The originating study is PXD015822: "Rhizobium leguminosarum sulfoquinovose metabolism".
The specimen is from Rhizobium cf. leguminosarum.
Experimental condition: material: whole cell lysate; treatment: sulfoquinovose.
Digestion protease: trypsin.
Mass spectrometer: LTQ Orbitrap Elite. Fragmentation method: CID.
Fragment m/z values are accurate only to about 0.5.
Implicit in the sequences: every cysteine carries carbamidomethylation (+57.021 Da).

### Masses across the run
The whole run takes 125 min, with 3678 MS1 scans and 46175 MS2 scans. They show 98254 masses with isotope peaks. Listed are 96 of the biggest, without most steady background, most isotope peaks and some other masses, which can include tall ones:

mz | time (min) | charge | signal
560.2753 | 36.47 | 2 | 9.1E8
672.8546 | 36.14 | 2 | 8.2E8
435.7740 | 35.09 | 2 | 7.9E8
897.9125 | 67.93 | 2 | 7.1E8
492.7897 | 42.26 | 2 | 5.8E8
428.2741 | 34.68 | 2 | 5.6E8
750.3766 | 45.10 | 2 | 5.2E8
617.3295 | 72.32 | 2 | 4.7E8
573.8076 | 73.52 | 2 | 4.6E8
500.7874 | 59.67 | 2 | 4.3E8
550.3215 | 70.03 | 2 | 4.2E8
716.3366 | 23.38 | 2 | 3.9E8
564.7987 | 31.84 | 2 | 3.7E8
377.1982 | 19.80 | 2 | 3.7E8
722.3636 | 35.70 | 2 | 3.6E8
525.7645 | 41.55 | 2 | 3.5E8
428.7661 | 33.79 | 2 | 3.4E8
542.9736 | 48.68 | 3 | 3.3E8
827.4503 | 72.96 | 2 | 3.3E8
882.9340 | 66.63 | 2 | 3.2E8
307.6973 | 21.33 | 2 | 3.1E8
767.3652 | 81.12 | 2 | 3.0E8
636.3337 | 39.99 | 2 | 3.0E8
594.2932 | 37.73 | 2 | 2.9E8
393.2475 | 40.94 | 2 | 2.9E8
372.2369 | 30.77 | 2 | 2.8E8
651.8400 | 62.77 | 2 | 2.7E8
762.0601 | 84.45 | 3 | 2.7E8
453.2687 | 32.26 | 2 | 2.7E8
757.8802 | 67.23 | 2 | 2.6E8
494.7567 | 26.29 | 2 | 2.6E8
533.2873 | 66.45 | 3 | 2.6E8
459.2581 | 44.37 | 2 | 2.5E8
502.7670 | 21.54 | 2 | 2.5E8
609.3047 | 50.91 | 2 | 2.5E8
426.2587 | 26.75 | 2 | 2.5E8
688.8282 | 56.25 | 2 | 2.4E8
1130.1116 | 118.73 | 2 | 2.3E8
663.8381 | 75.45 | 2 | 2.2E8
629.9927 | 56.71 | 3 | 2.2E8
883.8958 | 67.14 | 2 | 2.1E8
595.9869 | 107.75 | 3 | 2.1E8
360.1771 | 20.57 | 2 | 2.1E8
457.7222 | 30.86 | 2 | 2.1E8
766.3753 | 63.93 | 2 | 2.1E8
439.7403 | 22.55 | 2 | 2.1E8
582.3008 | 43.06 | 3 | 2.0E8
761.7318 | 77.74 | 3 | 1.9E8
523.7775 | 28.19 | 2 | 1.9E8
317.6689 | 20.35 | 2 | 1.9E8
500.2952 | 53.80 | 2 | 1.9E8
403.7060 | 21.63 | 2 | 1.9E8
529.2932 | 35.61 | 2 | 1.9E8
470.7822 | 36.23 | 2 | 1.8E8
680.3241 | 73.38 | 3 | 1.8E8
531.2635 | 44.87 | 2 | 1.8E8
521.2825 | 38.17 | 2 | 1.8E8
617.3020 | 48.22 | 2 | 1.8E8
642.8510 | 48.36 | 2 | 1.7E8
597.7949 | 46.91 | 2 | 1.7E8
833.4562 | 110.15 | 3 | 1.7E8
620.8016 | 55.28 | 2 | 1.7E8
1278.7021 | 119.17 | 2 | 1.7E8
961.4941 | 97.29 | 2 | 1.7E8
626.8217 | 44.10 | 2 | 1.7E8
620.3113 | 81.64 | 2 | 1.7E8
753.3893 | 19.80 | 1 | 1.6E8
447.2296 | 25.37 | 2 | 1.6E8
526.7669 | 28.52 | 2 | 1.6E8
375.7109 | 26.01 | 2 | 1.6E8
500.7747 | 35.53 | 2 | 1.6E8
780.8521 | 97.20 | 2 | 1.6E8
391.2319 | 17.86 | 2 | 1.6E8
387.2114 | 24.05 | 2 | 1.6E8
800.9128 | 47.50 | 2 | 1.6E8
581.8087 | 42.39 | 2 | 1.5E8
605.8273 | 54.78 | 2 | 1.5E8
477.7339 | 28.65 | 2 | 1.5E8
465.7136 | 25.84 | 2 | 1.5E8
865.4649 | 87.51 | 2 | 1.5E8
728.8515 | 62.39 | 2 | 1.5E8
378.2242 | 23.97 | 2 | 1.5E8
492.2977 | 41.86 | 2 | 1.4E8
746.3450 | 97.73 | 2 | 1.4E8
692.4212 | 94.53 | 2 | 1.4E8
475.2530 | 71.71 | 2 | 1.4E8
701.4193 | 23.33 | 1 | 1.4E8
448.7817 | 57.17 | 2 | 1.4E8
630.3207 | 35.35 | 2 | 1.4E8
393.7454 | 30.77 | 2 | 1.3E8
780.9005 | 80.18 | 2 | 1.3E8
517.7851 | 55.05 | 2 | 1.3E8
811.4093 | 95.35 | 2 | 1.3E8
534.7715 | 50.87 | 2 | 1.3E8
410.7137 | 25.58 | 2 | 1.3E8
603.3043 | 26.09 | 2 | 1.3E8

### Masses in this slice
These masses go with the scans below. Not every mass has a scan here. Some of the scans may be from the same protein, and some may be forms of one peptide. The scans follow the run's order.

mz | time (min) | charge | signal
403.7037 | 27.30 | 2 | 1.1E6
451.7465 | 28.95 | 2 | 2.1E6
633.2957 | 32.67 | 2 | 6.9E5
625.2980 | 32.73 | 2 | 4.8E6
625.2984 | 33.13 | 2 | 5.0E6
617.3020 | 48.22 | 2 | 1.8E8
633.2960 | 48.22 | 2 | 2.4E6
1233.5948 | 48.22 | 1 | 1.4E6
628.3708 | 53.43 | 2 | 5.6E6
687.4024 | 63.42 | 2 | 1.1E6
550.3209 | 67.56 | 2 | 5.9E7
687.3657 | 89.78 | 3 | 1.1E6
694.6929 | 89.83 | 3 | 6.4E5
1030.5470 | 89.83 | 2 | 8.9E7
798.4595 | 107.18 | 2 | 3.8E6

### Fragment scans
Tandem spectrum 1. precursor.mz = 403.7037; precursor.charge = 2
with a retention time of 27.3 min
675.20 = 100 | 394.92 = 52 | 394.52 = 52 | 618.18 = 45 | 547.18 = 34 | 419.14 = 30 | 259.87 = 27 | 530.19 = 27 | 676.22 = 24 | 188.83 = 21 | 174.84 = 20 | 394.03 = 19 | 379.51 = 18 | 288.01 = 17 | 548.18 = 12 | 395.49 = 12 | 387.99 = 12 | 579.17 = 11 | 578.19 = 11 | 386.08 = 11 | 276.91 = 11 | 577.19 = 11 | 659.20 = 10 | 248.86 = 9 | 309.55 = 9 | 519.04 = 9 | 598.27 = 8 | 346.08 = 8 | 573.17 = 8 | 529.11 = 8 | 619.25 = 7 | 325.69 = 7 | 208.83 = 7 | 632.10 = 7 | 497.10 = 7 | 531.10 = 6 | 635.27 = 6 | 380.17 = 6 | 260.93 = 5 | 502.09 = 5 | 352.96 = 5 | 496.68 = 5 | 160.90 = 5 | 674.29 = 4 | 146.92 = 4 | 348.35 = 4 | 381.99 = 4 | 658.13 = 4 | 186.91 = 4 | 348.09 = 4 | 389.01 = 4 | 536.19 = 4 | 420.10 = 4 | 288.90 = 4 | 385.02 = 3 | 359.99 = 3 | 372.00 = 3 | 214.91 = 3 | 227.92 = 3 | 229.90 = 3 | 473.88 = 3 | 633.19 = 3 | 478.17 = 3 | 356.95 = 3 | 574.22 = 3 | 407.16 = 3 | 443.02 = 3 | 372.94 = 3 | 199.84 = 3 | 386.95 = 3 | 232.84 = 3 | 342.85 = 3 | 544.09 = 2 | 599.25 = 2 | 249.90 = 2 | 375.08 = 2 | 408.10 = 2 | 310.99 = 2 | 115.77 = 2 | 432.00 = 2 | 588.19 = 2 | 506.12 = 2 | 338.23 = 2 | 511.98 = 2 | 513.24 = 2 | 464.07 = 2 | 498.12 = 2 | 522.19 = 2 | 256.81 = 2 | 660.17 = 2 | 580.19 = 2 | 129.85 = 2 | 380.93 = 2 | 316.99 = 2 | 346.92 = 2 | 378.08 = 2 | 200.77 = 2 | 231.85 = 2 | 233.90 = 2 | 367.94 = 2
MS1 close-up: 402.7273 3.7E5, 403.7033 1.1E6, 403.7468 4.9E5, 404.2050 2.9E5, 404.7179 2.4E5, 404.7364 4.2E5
Suggested sequence: MGAQMLR
Estimated confidence: 0.99
Source protein: Chaperonin GroEL (groL, A0A7Y2W4X6, Rhizobium laguerreae)
Peak labels:
a2 160.90
y1 174.84
b2 188.83
b3 259.87
y2 288.01
y5++ 309.55
b4 387.99
b4 isotope 389.01
p-H2O++ 394.92
y3 419.14
y3 isotope 420.10
b5 519.04
y4 547.18
y4 isotope 548.18
y5 618.18
y5 isotope 619.25
b6 632.10
b6 isotope 633.19
y6-NH3 658.13
y6 675.20
y6 isotope 676.22

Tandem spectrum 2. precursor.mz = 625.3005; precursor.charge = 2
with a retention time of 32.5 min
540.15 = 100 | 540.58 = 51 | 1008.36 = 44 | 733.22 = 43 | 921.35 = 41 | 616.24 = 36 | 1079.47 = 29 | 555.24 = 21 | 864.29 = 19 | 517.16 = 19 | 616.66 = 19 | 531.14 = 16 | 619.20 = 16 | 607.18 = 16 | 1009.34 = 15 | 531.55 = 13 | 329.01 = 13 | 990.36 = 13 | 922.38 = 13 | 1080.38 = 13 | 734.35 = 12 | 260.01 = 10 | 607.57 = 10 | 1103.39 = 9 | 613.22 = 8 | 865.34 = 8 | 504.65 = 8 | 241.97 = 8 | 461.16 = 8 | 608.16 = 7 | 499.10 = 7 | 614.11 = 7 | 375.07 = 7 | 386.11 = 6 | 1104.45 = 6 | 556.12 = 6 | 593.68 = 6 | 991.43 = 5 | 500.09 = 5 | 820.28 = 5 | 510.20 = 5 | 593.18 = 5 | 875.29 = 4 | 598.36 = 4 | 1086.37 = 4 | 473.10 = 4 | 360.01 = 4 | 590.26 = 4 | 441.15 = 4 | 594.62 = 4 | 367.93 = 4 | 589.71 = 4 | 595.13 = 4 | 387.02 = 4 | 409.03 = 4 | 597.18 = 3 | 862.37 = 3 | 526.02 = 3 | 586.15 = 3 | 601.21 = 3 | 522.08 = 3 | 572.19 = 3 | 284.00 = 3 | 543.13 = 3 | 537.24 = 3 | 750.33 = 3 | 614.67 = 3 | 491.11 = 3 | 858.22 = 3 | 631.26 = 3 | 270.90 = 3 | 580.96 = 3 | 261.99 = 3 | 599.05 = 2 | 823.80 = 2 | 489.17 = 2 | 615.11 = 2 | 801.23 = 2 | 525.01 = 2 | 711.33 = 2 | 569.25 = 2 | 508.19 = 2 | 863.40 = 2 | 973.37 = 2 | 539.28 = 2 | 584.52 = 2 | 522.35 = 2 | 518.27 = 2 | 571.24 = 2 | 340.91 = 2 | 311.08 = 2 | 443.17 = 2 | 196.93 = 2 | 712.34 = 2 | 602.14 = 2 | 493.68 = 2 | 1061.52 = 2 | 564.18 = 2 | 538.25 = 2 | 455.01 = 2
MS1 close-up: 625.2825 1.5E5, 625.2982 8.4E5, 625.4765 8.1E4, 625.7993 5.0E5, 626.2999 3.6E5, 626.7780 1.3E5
Suggested sequence: AVASGMNPM[Oxidation]DLK
Estimated confidence: 0.99
Source protein: Chaperonin GroEL (groL, A0A7Y2W4X6, Rhizobium laguerreae)
Peak labels:
b3 241.97
y2 260.01
b4-H2O 311.08
b4 329.01
y3 375.07
b5 386.11
a6 489.17
b6-H2O 499.10
y9++ 504.65
b6 517.16
b6 isotope 518.27
y4 522.08
y10-H2O++ 531.14
y10++ 540.15
y5-H2O 601.21
b7-H2O 613.22
p-H2O++ 616.24
y5 619.20
b7 631.26
y6 733.22
y6 isotope 734.35
b9-NH3 858.22
y7 864.29
y7 isotope 865.34
b9 875.29
y8 921.35
y8 isotope 922.38
b10-NH3 973.37
b10 990.36
y9 1008.36
y9 isotope 1009.34
y10 1079.47
y10 isotope 1080.38
b11-NH3 1086.37
b11 1103.39
b11 isotope 1104.45

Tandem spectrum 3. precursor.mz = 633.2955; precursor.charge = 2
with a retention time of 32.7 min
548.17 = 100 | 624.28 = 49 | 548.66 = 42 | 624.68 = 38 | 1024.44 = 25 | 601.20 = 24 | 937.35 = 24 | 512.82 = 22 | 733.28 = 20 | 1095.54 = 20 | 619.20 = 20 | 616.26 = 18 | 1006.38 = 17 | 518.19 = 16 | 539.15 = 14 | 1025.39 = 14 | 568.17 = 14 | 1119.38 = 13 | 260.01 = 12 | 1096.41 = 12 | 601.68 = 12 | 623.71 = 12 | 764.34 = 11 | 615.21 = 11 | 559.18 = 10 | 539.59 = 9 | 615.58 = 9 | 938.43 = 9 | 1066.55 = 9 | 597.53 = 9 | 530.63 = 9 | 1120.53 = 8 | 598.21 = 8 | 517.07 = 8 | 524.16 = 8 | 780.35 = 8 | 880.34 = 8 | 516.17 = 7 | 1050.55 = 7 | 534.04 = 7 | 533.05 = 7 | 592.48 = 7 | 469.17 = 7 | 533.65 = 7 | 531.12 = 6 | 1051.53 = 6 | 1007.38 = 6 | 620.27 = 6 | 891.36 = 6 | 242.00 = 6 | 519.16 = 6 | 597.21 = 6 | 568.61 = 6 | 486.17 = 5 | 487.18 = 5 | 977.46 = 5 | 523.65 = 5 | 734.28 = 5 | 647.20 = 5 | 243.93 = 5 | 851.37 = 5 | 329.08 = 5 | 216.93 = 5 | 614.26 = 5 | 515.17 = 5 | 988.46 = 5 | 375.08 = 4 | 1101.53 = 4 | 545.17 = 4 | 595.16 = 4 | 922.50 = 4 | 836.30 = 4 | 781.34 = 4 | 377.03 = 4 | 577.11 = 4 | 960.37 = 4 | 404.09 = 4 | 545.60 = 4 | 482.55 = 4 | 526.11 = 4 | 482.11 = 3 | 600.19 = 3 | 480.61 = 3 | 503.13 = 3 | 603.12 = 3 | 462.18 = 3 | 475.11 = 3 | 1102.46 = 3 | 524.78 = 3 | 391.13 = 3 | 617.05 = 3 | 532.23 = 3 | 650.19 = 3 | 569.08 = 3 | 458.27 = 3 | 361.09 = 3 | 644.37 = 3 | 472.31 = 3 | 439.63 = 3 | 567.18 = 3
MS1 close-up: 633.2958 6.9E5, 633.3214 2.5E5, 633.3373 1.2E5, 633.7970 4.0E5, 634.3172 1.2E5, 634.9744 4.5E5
Relative to scan 2, the neutral mass is about 15.99 Da heavier. The peaks in common include that scan's b3, b4, y2, y3, y5 and y6. Shifted by that mass: scan 2's b7 to 647.20, b9 to 891.36, b10 to 1006.38, b11 to 1119.38, y7 to 880.34.
Suggested sequence: AVASGM[Oxidation]NPM[Oxidation]DLK
Estimated confidence: 0.99
Source protein: Chaperonin GroEL (groL, A0A7Y2W4X6, Rhizobium laguerreae)
Peak labels:
b3 242.00
y2 260.01
b4 329.08
y3 375.08
y9++ 512.82
b6-H2O 515.17
y10-H2O++ 539.15
y10++ 548.17
y11++ 598.21
y5-H2O 601.20
y5 619.20
y5 isotope 620.27
p-H2O++ 624.28
b7 647.20
y6 733.28
y6 isotope 734.28
y7 880.34
b9 891.36
y8 937.35
y8 isotope 938.43
b10 1006.38
y9 1024.44
y9 isotope 1025.39
y10 1095.54
y10 isotope 1096.41
b11 1119.38
b11 isotope 1120.53

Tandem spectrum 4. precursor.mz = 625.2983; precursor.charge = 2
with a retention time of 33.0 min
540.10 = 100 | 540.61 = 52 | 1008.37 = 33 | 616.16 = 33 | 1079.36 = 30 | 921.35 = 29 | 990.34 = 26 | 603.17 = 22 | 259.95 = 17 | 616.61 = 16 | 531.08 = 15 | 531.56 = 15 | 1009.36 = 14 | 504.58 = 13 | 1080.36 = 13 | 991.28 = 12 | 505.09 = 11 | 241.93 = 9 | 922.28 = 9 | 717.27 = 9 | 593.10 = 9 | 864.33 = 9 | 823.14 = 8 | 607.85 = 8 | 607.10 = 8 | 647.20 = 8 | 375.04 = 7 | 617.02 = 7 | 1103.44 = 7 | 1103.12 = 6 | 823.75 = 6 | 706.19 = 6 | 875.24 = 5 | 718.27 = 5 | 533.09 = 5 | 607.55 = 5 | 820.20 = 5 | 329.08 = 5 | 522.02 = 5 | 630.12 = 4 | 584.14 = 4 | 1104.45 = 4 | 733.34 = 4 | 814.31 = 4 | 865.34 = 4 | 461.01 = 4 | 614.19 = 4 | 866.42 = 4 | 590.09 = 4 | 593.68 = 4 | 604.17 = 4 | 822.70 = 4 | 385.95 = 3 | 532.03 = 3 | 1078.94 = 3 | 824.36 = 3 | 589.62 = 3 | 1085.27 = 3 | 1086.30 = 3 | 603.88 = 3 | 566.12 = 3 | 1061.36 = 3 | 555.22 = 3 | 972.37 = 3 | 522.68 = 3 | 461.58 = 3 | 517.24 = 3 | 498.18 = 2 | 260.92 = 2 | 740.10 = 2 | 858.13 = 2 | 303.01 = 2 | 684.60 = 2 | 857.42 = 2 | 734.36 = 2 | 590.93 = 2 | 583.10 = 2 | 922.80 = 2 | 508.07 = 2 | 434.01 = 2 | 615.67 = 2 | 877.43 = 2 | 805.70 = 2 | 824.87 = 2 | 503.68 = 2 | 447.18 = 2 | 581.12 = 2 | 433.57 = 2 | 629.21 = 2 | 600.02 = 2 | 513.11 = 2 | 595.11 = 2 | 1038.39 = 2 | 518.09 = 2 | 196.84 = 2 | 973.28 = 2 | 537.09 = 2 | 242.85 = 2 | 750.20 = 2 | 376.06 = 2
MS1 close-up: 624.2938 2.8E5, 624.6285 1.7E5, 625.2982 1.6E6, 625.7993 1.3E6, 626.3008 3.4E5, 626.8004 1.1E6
Same precursor as scan 2. A modification may sit on another residue here, which would move the fragments between the two sites. Recurring here: that scan's b11, y2, y7, y8, y9, y9++, y10 and y10++.
Suggested sequence: AVASGM[Oxidation]NPMDLK
Estimated confidence: 0.99
Source protein: Chaperonin GroEL (groL, A0A7Y2W4X6, Rhizobium laguerreae)
Peak labels:
b3 241.93
y2 259.95
b4 329.08
y9++ 504.58
b6 533.09
y10++ 540.10
y5 603.17
p-H2O++ 616.16
b7-H2O 629.21
b7 647.20
y6 717.27
y6 isotope 718.27
y7 864.33
y7 isotope 865.34
b9 875.24
y8 921.35
y8 isotope 922.28
b10-H2O 972.37
b10 990.34
b10 isotope 991.28
y9 1008.37
y9 isotope 1009.36
y10-H2O 1061.36
y10 1079.36
y10 isotope 1080.36
b11 1103.44
b11 isotope 1104.45

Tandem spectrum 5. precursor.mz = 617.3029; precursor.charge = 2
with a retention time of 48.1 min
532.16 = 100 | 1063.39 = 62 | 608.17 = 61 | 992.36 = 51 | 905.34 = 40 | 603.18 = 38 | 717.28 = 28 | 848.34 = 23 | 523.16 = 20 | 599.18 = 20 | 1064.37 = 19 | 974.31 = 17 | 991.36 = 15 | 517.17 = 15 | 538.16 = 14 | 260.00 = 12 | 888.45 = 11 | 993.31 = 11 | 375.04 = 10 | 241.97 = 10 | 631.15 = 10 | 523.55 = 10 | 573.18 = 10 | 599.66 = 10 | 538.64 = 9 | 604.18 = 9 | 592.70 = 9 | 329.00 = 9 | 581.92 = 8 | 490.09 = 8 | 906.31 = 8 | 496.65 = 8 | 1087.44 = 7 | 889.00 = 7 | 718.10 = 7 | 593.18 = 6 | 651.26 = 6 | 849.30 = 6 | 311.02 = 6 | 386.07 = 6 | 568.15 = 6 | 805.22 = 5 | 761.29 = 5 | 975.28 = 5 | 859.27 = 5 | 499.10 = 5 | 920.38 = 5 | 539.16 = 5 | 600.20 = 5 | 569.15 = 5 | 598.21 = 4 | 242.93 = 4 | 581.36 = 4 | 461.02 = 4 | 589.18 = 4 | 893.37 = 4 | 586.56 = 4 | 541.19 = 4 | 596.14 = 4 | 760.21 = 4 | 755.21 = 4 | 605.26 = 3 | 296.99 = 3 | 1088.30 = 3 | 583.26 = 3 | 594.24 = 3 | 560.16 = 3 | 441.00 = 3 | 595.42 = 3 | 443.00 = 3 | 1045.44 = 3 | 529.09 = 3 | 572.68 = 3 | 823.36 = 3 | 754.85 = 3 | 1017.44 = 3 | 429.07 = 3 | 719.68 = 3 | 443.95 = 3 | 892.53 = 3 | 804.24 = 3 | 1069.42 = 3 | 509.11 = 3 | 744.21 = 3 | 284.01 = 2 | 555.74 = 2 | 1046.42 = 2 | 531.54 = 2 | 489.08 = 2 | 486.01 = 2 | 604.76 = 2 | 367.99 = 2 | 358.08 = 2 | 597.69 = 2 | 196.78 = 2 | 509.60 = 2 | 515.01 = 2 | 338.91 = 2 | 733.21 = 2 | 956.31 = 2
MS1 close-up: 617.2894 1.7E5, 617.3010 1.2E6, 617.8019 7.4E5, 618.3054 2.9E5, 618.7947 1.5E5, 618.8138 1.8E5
Against scan 4, this peptide measures about 15.99 Da lighter. Shared peaks include that scan's b3, b4, y2, y5 and y6. Moved by the same mass: that scan's b6 to 517.17, b7 to 631.15, b9 to 859.27, b10 to 974.31, b11 to 1087.44.
Suggested sequence: AVASGMNPMDLK
Estimated confidence: 0.99
Source protein: Chaperonin GroEL (groL, A0A7Y2W4X6, Rhizobium laguerreae)
Peak labels:
b3 241.97
y2 260.00
b4-H2O 311.02
b4 329.00
y3 375.04
b5 386.07
b6-H2O 499.10
b6 517.17
y10-H2O++ 523.16
y10++ 532.16
y11++ 581.92
y5 603.18
y5 isotope 604.18
p-H2O++ 608.17
b7 631.15
y6 717.28
y6 isotope 718.10
y7 848.34
y7 isotope 849.30
b9 859.27
y8 905.34
y8 isotope 906.31
b10-H2O 956.31
b10 974.31
y9 992.36
y9 isotope 993.31
y10-H2O 1045.44
y10 1063.39
y10 isotope 1064.37
b11-H2O 1069.42
b11 1087.44
b11 isotope 1088.30

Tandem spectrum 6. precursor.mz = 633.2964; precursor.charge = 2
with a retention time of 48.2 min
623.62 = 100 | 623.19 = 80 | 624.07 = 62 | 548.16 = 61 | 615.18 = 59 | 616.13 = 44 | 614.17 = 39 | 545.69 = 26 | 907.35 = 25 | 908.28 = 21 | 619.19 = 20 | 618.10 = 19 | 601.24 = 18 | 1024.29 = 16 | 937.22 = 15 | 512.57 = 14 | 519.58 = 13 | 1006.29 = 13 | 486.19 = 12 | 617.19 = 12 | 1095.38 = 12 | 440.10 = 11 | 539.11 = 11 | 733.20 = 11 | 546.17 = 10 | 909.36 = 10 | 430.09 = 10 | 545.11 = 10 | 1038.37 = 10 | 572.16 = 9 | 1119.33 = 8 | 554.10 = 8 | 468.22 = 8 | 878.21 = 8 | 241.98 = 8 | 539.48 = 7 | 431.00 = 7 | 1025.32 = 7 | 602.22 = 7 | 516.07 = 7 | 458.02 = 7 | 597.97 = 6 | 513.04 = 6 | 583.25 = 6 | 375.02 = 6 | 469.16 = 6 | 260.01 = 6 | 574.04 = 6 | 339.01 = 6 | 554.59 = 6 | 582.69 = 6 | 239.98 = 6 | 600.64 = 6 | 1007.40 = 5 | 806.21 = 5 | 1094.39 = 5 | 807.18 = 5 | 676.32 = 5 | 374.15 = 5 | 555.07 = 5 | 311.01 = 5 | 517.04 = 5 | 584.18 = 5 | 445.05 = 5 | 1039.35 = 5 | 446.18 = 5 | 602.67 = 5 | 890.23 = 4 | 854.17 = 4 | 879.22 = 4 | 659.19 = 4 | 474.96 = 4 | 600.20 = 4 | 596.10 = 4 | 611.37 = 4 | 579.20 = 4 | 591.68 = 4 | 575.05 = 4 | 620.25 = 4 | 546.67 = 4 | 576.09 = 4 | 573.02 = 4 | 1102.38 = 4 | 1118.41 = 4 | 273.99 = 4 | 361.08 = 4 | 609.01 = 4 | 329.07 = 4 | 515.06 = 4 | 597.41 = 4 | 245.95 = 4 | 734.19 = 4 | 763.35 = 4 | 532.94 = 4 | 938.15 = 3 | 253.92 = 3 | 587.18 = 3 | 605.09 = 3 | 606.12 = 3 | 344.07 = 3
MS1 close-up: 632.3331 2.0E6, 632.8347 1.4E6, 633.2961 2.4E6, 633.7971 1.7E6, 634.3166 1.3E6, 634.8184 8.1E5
Same precursor as scan 3, but 16 min later. Shared peaks include scan 3's y3, y5, y6, y8, y9, y9++, y10 and y10++.
Suggested sequence: AVASGM[Oxidation]NPM[Oxidation]DLK
Estimated confidence: 0.99
Source protein: Chaperonin GroEL (groL, A0A7Y2W4X6, Rhizobium laguerreae)
Peak labels:
y2 260.01
b4-H2O 311.01
b4 329.07
y3 375.02
y9++ 512.57
b6-H2O 515.06
y10-H2O++ 539.11
y10++ 548.16
y5-H2O 601.24
y5 619.19
y5 isotope 620.25
y6 733.20
y6 isotope 734.19
y8 937.22
y8 isotope 938.15
b10 1006.29
b10 isotope 1007.40
y9 1024.29
y9 isotope 1025.32
y10 1095.38
b11-NH3 1102.38
b11 1119.33

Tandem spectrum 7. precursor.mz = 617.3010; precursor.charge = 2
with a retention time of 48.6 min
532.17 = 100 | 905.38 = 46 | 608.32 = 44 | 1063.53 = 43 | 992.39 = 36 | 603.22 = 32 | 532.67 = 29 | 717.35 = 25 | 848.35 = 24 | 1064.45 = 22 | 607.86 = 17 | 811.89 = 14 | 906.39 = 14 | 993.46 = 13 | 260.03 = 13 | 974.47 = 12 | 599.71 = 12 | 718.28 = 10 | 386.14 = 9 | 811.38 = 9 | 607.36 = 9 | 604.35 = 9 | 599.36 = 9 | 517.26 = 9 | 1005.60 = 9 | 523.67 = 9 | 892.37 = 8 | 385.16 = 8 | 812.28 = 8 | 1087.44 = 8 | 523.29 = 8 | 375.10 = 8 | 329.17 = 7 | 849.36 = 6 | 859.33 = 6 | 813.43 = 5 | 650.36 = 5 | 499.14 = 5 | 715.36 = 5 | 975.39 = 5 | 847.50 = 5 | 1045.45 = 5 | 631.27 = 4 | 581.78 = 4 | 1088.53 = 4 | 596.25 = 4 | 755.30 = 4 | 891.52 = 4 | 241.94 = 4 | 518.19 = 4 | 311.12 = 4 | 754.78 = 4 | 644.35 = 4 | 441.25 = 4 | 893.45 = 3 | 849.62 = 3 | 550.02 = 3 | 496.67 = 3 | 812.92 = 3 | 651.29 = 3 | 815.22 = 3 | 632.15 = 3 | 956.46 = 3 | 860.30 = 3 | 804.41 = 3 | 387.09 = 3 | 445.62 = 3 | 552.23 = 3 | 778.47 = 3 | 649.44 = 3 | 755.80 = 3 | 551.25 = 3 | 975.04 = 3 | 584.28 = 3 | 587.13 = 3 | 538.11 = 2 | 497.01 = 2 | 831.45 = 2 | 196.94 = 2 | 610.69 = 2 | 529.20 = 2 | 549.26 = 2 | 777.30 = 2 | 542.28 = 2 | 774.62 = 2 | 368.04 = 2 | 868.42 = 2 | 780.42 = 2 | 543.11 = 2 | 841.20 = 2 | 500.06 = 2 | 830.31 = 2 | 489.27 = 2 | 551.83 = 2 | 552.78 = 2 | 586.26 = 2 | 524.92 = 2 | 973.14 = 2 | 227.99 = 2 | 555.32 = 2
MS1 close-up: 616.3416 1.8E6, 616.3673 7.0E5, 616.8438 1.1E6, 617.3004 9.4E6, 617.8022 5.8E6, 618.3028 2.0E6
Same precursor as scan 5. Recurring here: that scan's y3, y5, y6, y7, y8, y9, y10 and y10++.
Suggested sequence: AVASGMNPMDLK
Estimated confidence: 0.99
Source protein: Chaperonin GroEL (groL, A0A7Y2W4X6, Rhizobium laguerreae)
Peak labels:
y2 260.03
b4-H2O 311.12
b4 329.17
y3 375.10
b5 386.14
b5 isotope 387.09
b6-H2O 499.14
b6-H2O isotope 500.06
b6 517.26
b6 isotope 518.19
y10-H2O++ 523.29
y10++ 532.17
y5-NH3 586.26
y5 603.22
y5 isotope 604.35
p-H2O++ 608.32
b7 631.27
y6 717.35
y6 isotope 718.28
y7-H2O 830.31
y7 848.35
y7 isotope 849.36
b9 859.33
b9 isotope 860.30
y8 905.38
y8 isotope 906.39
b10 or y9-H2O 974.47
y9 992.39
y9 isotope 993.46
y10-H2O 1045.45
y10 1063.53
y10 isotope 1064.45
b11 1087.44
b11 isotope 1088.53

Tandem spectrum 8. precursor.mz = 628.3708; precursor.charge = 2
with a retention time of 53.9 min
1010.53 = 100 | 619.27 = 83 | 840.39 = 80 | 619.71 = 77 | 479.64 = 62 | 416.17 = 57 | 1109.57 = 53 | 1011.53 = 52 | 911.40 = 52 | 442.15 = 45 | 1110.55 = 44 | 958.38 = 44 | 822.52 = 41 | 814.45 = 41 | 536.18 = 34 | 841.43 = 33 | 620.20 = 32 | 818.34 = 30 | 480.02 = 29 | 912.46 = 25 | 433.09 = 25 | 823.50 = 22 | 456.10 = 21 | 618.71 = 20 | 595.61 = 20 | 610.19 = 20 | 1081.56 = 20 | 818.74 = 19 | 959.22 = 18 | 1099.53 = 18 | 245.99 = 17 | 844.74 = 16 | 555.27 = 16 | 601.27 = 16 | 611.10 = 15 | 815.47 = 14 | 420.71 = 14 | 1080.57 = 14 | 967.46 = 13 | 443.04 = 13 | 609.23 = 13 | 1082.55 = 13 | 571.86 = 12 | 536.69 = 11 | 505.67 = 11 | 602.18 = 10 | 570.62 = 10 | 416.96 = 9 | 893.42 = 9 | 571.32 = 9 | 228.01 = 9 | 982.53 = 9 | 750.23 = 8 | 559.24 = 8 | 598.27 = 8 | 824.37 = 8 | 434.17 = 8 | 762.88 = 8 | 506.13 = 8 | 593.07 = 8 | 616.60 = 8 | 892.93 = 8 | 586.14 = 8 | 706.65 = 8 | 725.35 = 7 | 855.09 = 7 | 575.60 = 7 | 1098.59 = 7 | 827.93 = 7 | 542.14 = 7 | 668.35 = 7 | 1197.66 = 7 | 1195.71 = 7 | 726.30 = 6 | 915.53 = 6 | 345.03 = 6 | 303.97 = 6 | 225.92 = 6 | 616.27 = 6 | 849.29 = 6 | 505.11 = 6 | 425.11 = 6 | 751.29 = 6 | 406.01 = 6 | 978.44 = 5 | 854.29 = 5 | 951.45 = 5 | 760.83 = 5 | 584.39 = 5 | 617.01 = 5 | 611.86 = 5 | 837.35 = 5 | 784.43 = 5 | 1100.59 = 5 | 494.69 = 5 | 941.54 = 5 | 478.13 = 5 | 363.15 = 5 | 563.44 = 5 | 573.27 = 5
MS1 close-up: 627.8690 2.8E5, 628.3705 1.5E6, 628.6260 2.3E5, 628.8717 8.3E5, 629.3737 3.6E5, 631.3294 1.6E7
Suggested sequence: RGIDLAVDAVVK
Estimated confidence: 0.45
Lower-ranked matches: RGIDIAVDAVVK (prob. 0.45)
Source protein: Chaperonin GroEL (groL, A0A7Y2W4X6, Rhizobium laguerreae)
Peak labels (first sequence):
y2-H2O 228.01
y2 245.99
y4 416.17
b8++ 420.71
b4-NH3 425.11
b4 442.15
b4 isotope 443.04
b5 555.27
a6 598.27
b6-NH3 609.23
p-H2O++ 619.27
b7 725.35
y8 814.45
y8 isotope 815.47
b8 840.39
b8 isotope 841.43
b9-H2O 893.42
b9 911.40
a10 982.53
b10 1010.53
b10 isotope 1011.53
y11-H2O or a11 1081.56
y11 1099.53
y11 isotope 1100.59
b11 1109.57
b11 isotope 1110.55

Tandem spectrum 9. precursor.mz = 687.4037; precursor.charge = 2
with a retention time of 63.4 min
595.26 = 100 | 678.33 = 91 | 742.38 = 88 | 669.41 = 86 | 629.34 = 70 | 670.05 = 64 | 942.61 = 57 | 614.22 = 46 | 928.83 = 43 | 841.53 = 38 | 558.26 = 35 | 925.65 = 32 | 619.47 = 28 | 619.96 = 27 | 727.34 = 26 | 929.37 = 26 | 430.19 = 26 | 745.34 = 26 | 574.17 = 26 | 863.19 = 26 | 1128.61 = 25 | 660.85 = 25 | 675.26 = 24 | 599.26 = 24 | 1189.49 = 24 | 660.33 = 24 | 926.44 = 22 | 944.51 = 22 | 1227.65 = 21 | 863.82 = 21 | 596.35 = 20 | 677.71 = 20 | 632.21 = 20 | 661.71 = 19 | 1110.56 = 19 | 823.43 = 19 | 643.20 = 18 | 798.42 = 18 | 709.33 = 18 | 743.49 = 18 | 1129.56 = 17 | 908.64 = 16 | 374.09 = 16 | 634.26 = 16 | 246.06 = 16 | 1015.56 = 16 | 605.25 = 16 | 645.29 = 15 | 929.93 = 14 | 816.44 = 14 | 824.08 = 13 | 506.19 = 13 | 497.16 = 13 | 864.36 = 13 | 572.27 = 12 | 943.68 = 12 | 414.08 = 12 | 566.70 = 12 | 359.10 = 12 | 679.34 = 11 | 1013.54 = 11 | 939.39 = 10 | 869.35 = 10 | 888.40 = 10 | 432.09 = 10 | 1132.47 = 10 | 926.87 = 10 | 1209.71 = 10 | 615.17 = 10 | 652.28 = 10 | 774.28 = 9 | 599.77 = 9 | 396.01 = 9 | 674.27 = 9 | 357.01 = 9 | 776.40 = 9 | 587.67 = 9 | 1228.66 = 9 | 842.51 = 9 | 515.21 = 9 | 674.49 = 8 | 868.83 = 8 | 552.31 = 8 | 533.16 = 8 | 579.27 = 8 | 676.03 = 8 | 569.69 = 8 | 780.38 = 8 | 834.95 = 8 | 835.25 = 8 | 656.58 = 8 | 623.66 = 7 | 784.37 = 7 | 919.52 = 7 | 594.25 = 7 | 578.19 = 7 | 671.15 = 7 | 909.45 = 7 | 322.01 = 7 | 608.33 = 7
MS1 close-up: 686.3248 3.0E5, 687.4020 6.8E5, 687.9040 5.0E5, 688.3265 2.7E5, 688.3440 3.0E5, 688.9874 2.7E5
Suggested sequence: GTTTATVLAQAIVK
Estimated confidence: 0.99
Source protein: Chaperonin GroEL (groL, A0A7Y2W4X6, Rhizobium laguerreae)
Peak labels:
y2 246.06
y3 359.10
b5-H2O 414.08
y4 430.19
b5 432.09
b6-H2O 515.21
b6 533.16
y5 558.26
y12++ 608.33
b7-H2O 614.22
b7-H2O isotope 615.17
y6 629.34
b7 632.21
p-H2O++ 678.33
b8-H2O 727.34
y7 742.38
y7 isotope 743.49
b8 745.34
b9-H2O 798.42
b9 816.44
y8 841.53
y8 isotope 842.51
y9 942.61
y9 isotope 943.68
b10 944.51
y10 1013.54
b11 1015.56
b12-H2O 1110.56
b12 1128.61
b12 isotope 1129.56
b13-H2O 1209.71
b13 1227.65
b13 isotope 1228.66

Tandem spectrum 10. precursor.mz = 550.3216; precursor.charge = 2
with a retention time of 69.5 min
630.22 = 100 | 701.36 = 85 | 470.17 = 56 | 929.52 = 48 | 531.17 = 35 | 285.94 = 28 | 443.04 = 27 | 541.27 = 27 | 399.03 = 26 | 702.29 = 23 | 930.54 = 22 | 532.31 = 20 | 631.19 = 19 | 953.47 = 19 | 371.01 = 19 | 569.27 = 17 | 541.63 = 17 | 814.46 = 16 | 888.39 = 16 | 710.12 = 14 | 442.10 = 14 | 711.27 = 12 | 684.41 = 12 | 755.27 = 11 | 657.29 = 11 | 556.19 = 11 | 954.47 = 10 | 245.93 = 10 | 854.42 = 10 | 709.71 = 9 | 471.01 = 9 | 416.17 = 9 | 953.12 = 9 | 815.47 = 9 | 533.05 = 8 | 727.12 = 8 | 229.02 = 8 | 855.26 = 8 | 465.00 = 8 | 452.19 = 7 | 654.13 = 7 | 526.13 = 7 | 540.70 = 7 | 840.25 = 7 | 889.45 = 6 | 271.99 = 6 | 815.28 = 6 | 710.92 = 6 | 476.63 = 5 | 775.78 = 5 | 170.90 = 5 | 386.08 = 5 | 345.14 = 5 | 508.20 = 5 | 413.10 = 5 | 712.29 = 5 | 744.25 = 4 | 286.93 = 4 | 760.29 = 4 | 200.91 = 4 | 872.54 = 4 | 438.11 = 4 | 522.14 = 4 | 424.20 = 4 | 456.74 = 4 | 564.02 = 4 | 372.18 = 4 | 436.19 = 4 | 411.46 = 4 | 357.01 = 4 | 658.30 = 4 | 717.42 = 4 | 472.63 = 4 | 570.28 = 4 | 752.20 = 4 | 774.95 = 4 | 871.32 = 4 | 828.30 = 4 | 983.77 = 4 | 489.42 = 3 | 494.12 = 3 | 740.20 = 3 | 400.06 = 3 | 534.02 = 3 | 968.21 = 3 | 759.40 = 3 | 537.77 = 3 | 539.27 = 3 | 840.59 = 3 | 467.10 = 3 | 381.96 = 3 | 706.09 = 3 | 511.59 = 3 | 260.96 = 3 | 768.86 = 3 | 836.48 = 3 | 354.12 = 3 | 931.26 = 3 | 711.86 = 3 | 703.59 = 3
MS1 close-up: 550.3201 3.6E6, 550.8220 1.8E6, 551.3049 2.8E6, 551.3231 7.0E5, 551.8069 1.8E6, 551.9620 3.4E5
Suggested sequence: GIDLAVDAVVK
Estimated confidence: 0.45
Lower-ranked matches: GIDIAVDAVVK (prob. 0.45)
Source protein: Chaperonin GroEL (groL, A0A7Y2W4X6, Rhizobium laguerreae)
Peak labels (first sequence):
b2 170.90
y2 245.93
b3 285.94
y3 345.14
a4 371.01
b4 399.03
b4 isotope 400.06
y4 416.17
b5-H2O 452.19
b5 470.17
b5 isotope 471.01
y5 531.17
p-H2O++ 541.27
b6 569.27
b6 isotope 570.28
y6 630.22
y6 isotope 631.19
b7 or y7-NH3 684.41
y7 701.36
y7 isotope 702.29
b8 755.27
y8 814.46
y8 isotope 815.28
b9-H2O 836.48
b9 854.42
y9 929.52
y9 isotope 930.54
b10 953.47
b10 isotope 954.47

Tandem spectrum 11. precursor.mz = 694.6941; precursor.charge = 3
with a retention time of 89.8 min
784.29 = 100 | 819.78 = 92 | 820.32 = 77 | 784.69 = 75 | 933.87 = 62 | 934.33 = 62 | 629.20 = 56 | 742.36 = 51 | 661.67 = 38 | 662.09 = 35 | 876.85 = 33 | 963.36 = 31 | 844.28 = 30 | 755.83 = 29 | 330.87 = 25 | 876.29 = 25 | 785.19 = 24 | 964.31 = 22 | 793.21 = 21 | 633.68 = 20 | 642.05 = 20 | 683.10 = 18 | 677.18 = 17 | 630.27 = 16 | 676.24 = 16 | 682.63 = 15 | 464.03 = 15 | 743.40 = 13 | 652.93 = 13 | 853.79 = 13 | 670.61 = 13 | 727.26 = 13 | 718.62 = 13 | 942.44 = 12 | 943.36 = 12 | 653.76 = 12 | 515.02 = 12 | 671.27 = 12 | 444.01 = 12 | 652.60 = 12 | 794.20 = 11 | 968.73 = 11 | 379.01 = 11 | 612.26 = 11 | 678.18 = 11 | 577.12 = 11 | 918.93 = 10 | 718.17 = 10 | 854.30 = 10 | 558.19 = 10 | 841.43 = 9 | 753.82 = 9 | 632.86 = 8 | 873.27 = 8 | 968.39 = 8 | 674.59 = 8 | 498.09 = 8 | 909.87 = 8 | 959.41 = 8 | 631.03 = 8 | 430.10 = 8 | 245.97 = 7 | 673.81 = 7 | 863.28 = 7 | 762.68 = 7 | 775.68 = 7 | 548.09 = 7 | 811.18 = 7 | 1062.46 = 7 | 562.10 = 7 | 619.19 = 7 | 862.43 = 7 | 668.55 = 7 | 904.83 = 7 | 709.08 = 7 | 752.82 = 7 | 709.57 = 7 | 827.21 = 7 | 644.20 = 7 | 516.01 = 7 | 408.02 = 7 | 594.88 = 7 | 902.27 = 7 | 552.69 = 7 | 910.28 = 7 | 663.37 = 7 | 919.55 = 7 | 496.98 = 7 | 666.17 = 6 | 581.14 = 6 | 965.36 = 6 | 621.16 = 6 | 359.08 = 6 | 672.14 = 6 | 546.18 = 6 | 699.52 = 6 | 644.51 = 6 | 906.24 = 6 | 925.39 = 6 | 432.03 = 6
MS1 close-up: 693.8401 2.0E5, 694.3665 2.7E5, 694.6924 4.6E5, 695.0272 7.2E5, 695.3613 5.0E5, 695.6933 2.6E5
Against scan 9, this peptide measures about 708.27 Da heavier. Recurring here: scan 9's y2, y3, y4, y5, y6, y7, y8 and y9.
Suggested sequence: TNDLAGDGTTTATVLAQAIVK with a sodium ion in place of a proton (+21.982 Da) (unlocalised)
Estimated confidence: 0.90
Source protein: Chaperonin GroEL (groL, A0A7Y2W4X6, Rhizobium laguerreae)
Peak labels:
y2 245.97
b3 330.87
y3 359.08
y4 430.10
b4 444.01
b5-NH3 or y10-H2O++ 498.09
b5 515.02
y5 558.19
y6-NH3 or b13-H2O++ 612.26
b13++ 621.16
y6 629.20
y6 isotope 630.27
b14-H2O++ 661.67
b14++ 670.61
b7 709.08
b15++ 727.26
y7 742.36
y7 isotope 743.40
b16-H2O++ 753.82
y15++ 755.83
y16++ 784.29
y17++ 819.78
y8 841.43
b18++ 862.43
y18++ 876.85
b19++ 918.93
y19++ 933.87
y9 942.44
b20++ 968.73

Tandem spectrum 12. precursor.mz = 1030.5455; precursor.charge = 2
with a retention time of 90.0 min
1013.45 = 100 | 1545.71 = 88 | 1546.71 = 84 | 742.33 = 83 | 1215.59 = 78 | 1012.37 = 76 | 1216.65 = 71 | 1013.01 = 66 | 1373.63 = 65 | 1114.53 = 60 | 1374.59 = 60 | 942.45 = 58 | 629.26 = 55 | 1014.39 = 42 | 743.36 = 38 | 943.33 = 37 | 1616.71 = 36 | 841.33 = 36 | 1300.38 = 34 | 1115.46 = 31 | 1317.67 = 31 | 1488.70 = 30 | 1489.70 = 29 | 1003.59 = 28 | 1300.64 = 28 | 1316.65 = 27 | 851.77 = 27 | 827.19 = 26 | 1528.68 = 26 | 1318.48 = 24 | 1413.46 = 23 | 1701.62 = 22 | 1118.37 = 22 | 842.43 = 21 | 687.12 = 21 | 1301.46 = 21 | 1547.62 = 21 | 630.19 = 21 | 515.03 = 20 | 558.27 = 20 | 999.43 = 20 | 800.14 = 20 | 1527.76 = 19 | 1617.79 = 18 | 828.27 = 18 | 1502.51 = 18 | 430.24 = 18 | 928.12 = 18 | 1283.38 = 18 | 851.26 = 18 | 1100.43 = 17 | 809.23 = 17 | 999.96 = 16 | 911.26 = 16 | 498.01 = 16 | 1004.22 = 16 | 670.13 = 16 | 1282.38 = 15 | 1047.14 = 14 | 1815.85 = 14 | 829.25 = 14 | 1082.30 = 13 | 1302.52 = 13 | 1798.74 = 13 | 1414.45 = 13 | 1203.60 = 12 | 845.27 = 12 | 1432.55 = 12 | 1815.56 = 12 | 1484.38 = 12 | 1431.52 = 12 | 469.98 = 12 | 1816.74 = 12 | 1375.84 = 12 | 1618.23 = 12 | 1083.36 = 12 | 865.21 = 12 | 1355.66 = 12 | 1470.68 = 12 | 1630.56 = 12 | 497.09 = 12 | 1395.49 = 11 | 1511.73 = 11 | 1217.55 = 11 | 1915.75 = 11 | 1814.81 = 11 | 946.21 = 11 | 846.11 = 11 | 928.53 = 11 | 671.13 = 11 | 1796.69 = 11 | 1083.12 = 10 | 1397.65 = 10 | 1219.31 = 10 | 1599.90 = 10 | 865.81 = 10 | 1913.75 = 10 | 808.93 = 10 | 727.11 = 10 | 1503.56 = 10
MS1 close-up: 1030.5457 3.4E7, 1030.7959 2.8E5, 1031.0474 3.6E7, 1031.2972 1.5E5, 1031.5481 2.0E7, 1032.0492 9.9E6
Compared with scan 11, this peptide measures about 21.98 Da lighter. Recurring here: that scan's b5, y4, y5, y6, y7, y8 and y9. Moved by the same mass, divided by the ion's charge: that scan's b7 to 687.12, y17++ to 808.93.
Suggested sequence: TNDLAGDGTTTATVLAQAIVK
Estimated confidence: 0.99
Source protein: Chaperonin GroEL (groL, A0A7Y2W4X6, Rhizobium laguerreae)
Peak labels:
y4 430.24
b5-H2O 497.09
b5-NH3 498.01
b5 515.03
y5 558.27
y6 629.26
y6 isotope 630.19
b7-NH3 670.13
b7 687.12
b8-NH3 727.11
y7 742.33
y7 isotope 743.36
y17++ 808.93
b9-H2O 827.19
y8 841.33
y8 isotope 842.43
b9 845.27
y9 942.45
y9 isotope 943.33
b10 946.21
y10 1013.45
y10 isotope 1014.39
b12-H2O 1100.43
y11 1114.53
y11 isotope 1115.46
b12 1118.37
y12 1215.59
y12 isotope 1216.65
b13 1219.31
b14-H2O 1300.38
y13 1316.65
y14-H2O 1355.66
y14 1373.63
y14 isotope 1374.59
b15-H2O 1413.46
b15-H2O isotope 1414.45
b15 1431.52
b15 isotope 1432.55
y15-H2O 1470.68
y15 1488.70
y15 isotope 1489.70
b16 1502.51
b16 isotope 1503.56
y16-NH3 1528.68
y16 1545.71
y16 isotope 1546.71
y17 1616.71
y17 isotope 1617.79
b17 1630.56
b18 1701.62
b19-H2O 1796.69
b19 1814.81
b20 1913.75

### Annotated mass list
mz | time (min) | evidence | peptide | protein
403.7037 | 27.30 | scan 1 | MGAQMLR | groL
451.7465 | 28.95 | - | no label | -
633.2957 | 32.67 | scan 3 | AVASGM[Oxidation]NPM[Oxidation]DLK | groL
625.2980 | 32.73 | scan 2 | AVASGMNPM[Oxidation]DLK | groL
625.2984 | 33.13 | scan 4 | AVASGM[Oxidation]NPMDLK | groL
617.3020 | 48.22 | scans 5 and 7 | AVASGMNPMDLK | groL
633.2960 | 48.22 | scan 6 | AVASGM[Oxidation]NPM[Oxidation]DLK | groL
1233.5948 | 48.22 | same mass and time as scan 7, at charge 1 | AVASGMNPMDLK | groL
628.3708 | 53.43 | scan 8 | RGIDLAVDAVVK (I or L uncertain) | groL
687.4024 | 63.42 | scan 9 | GTTTATVLAQAIVK | groL
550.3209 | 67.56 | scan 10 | GIDLAVDAVVK (I or L uncertain) | groL
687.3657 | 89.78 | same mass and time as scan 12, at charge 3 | TNDLAGDGTTTATVLAQAIVK | groL
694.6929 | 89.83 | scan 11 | TNDLAGDGTTTATVLAQAIVK, carrying a sodium ion in place of a proton (+21.982 Da) at an undetermined site | groL
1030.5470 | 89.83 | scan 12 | TNDLAGDGTTTATVLAQAIVK | groL
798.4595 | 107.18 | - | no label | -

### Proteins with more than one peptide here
- Scans 1, 2, 3, 4, 5, 6, 7, 8, 9, 10, 11 and 12: 6 peptides of Chaperonin GroEL (groL, A0A7Y2W4X6, Rhizobium laguerreae). These scans cover residues 69-75, 81-101 and 106-129 of its 542 residues.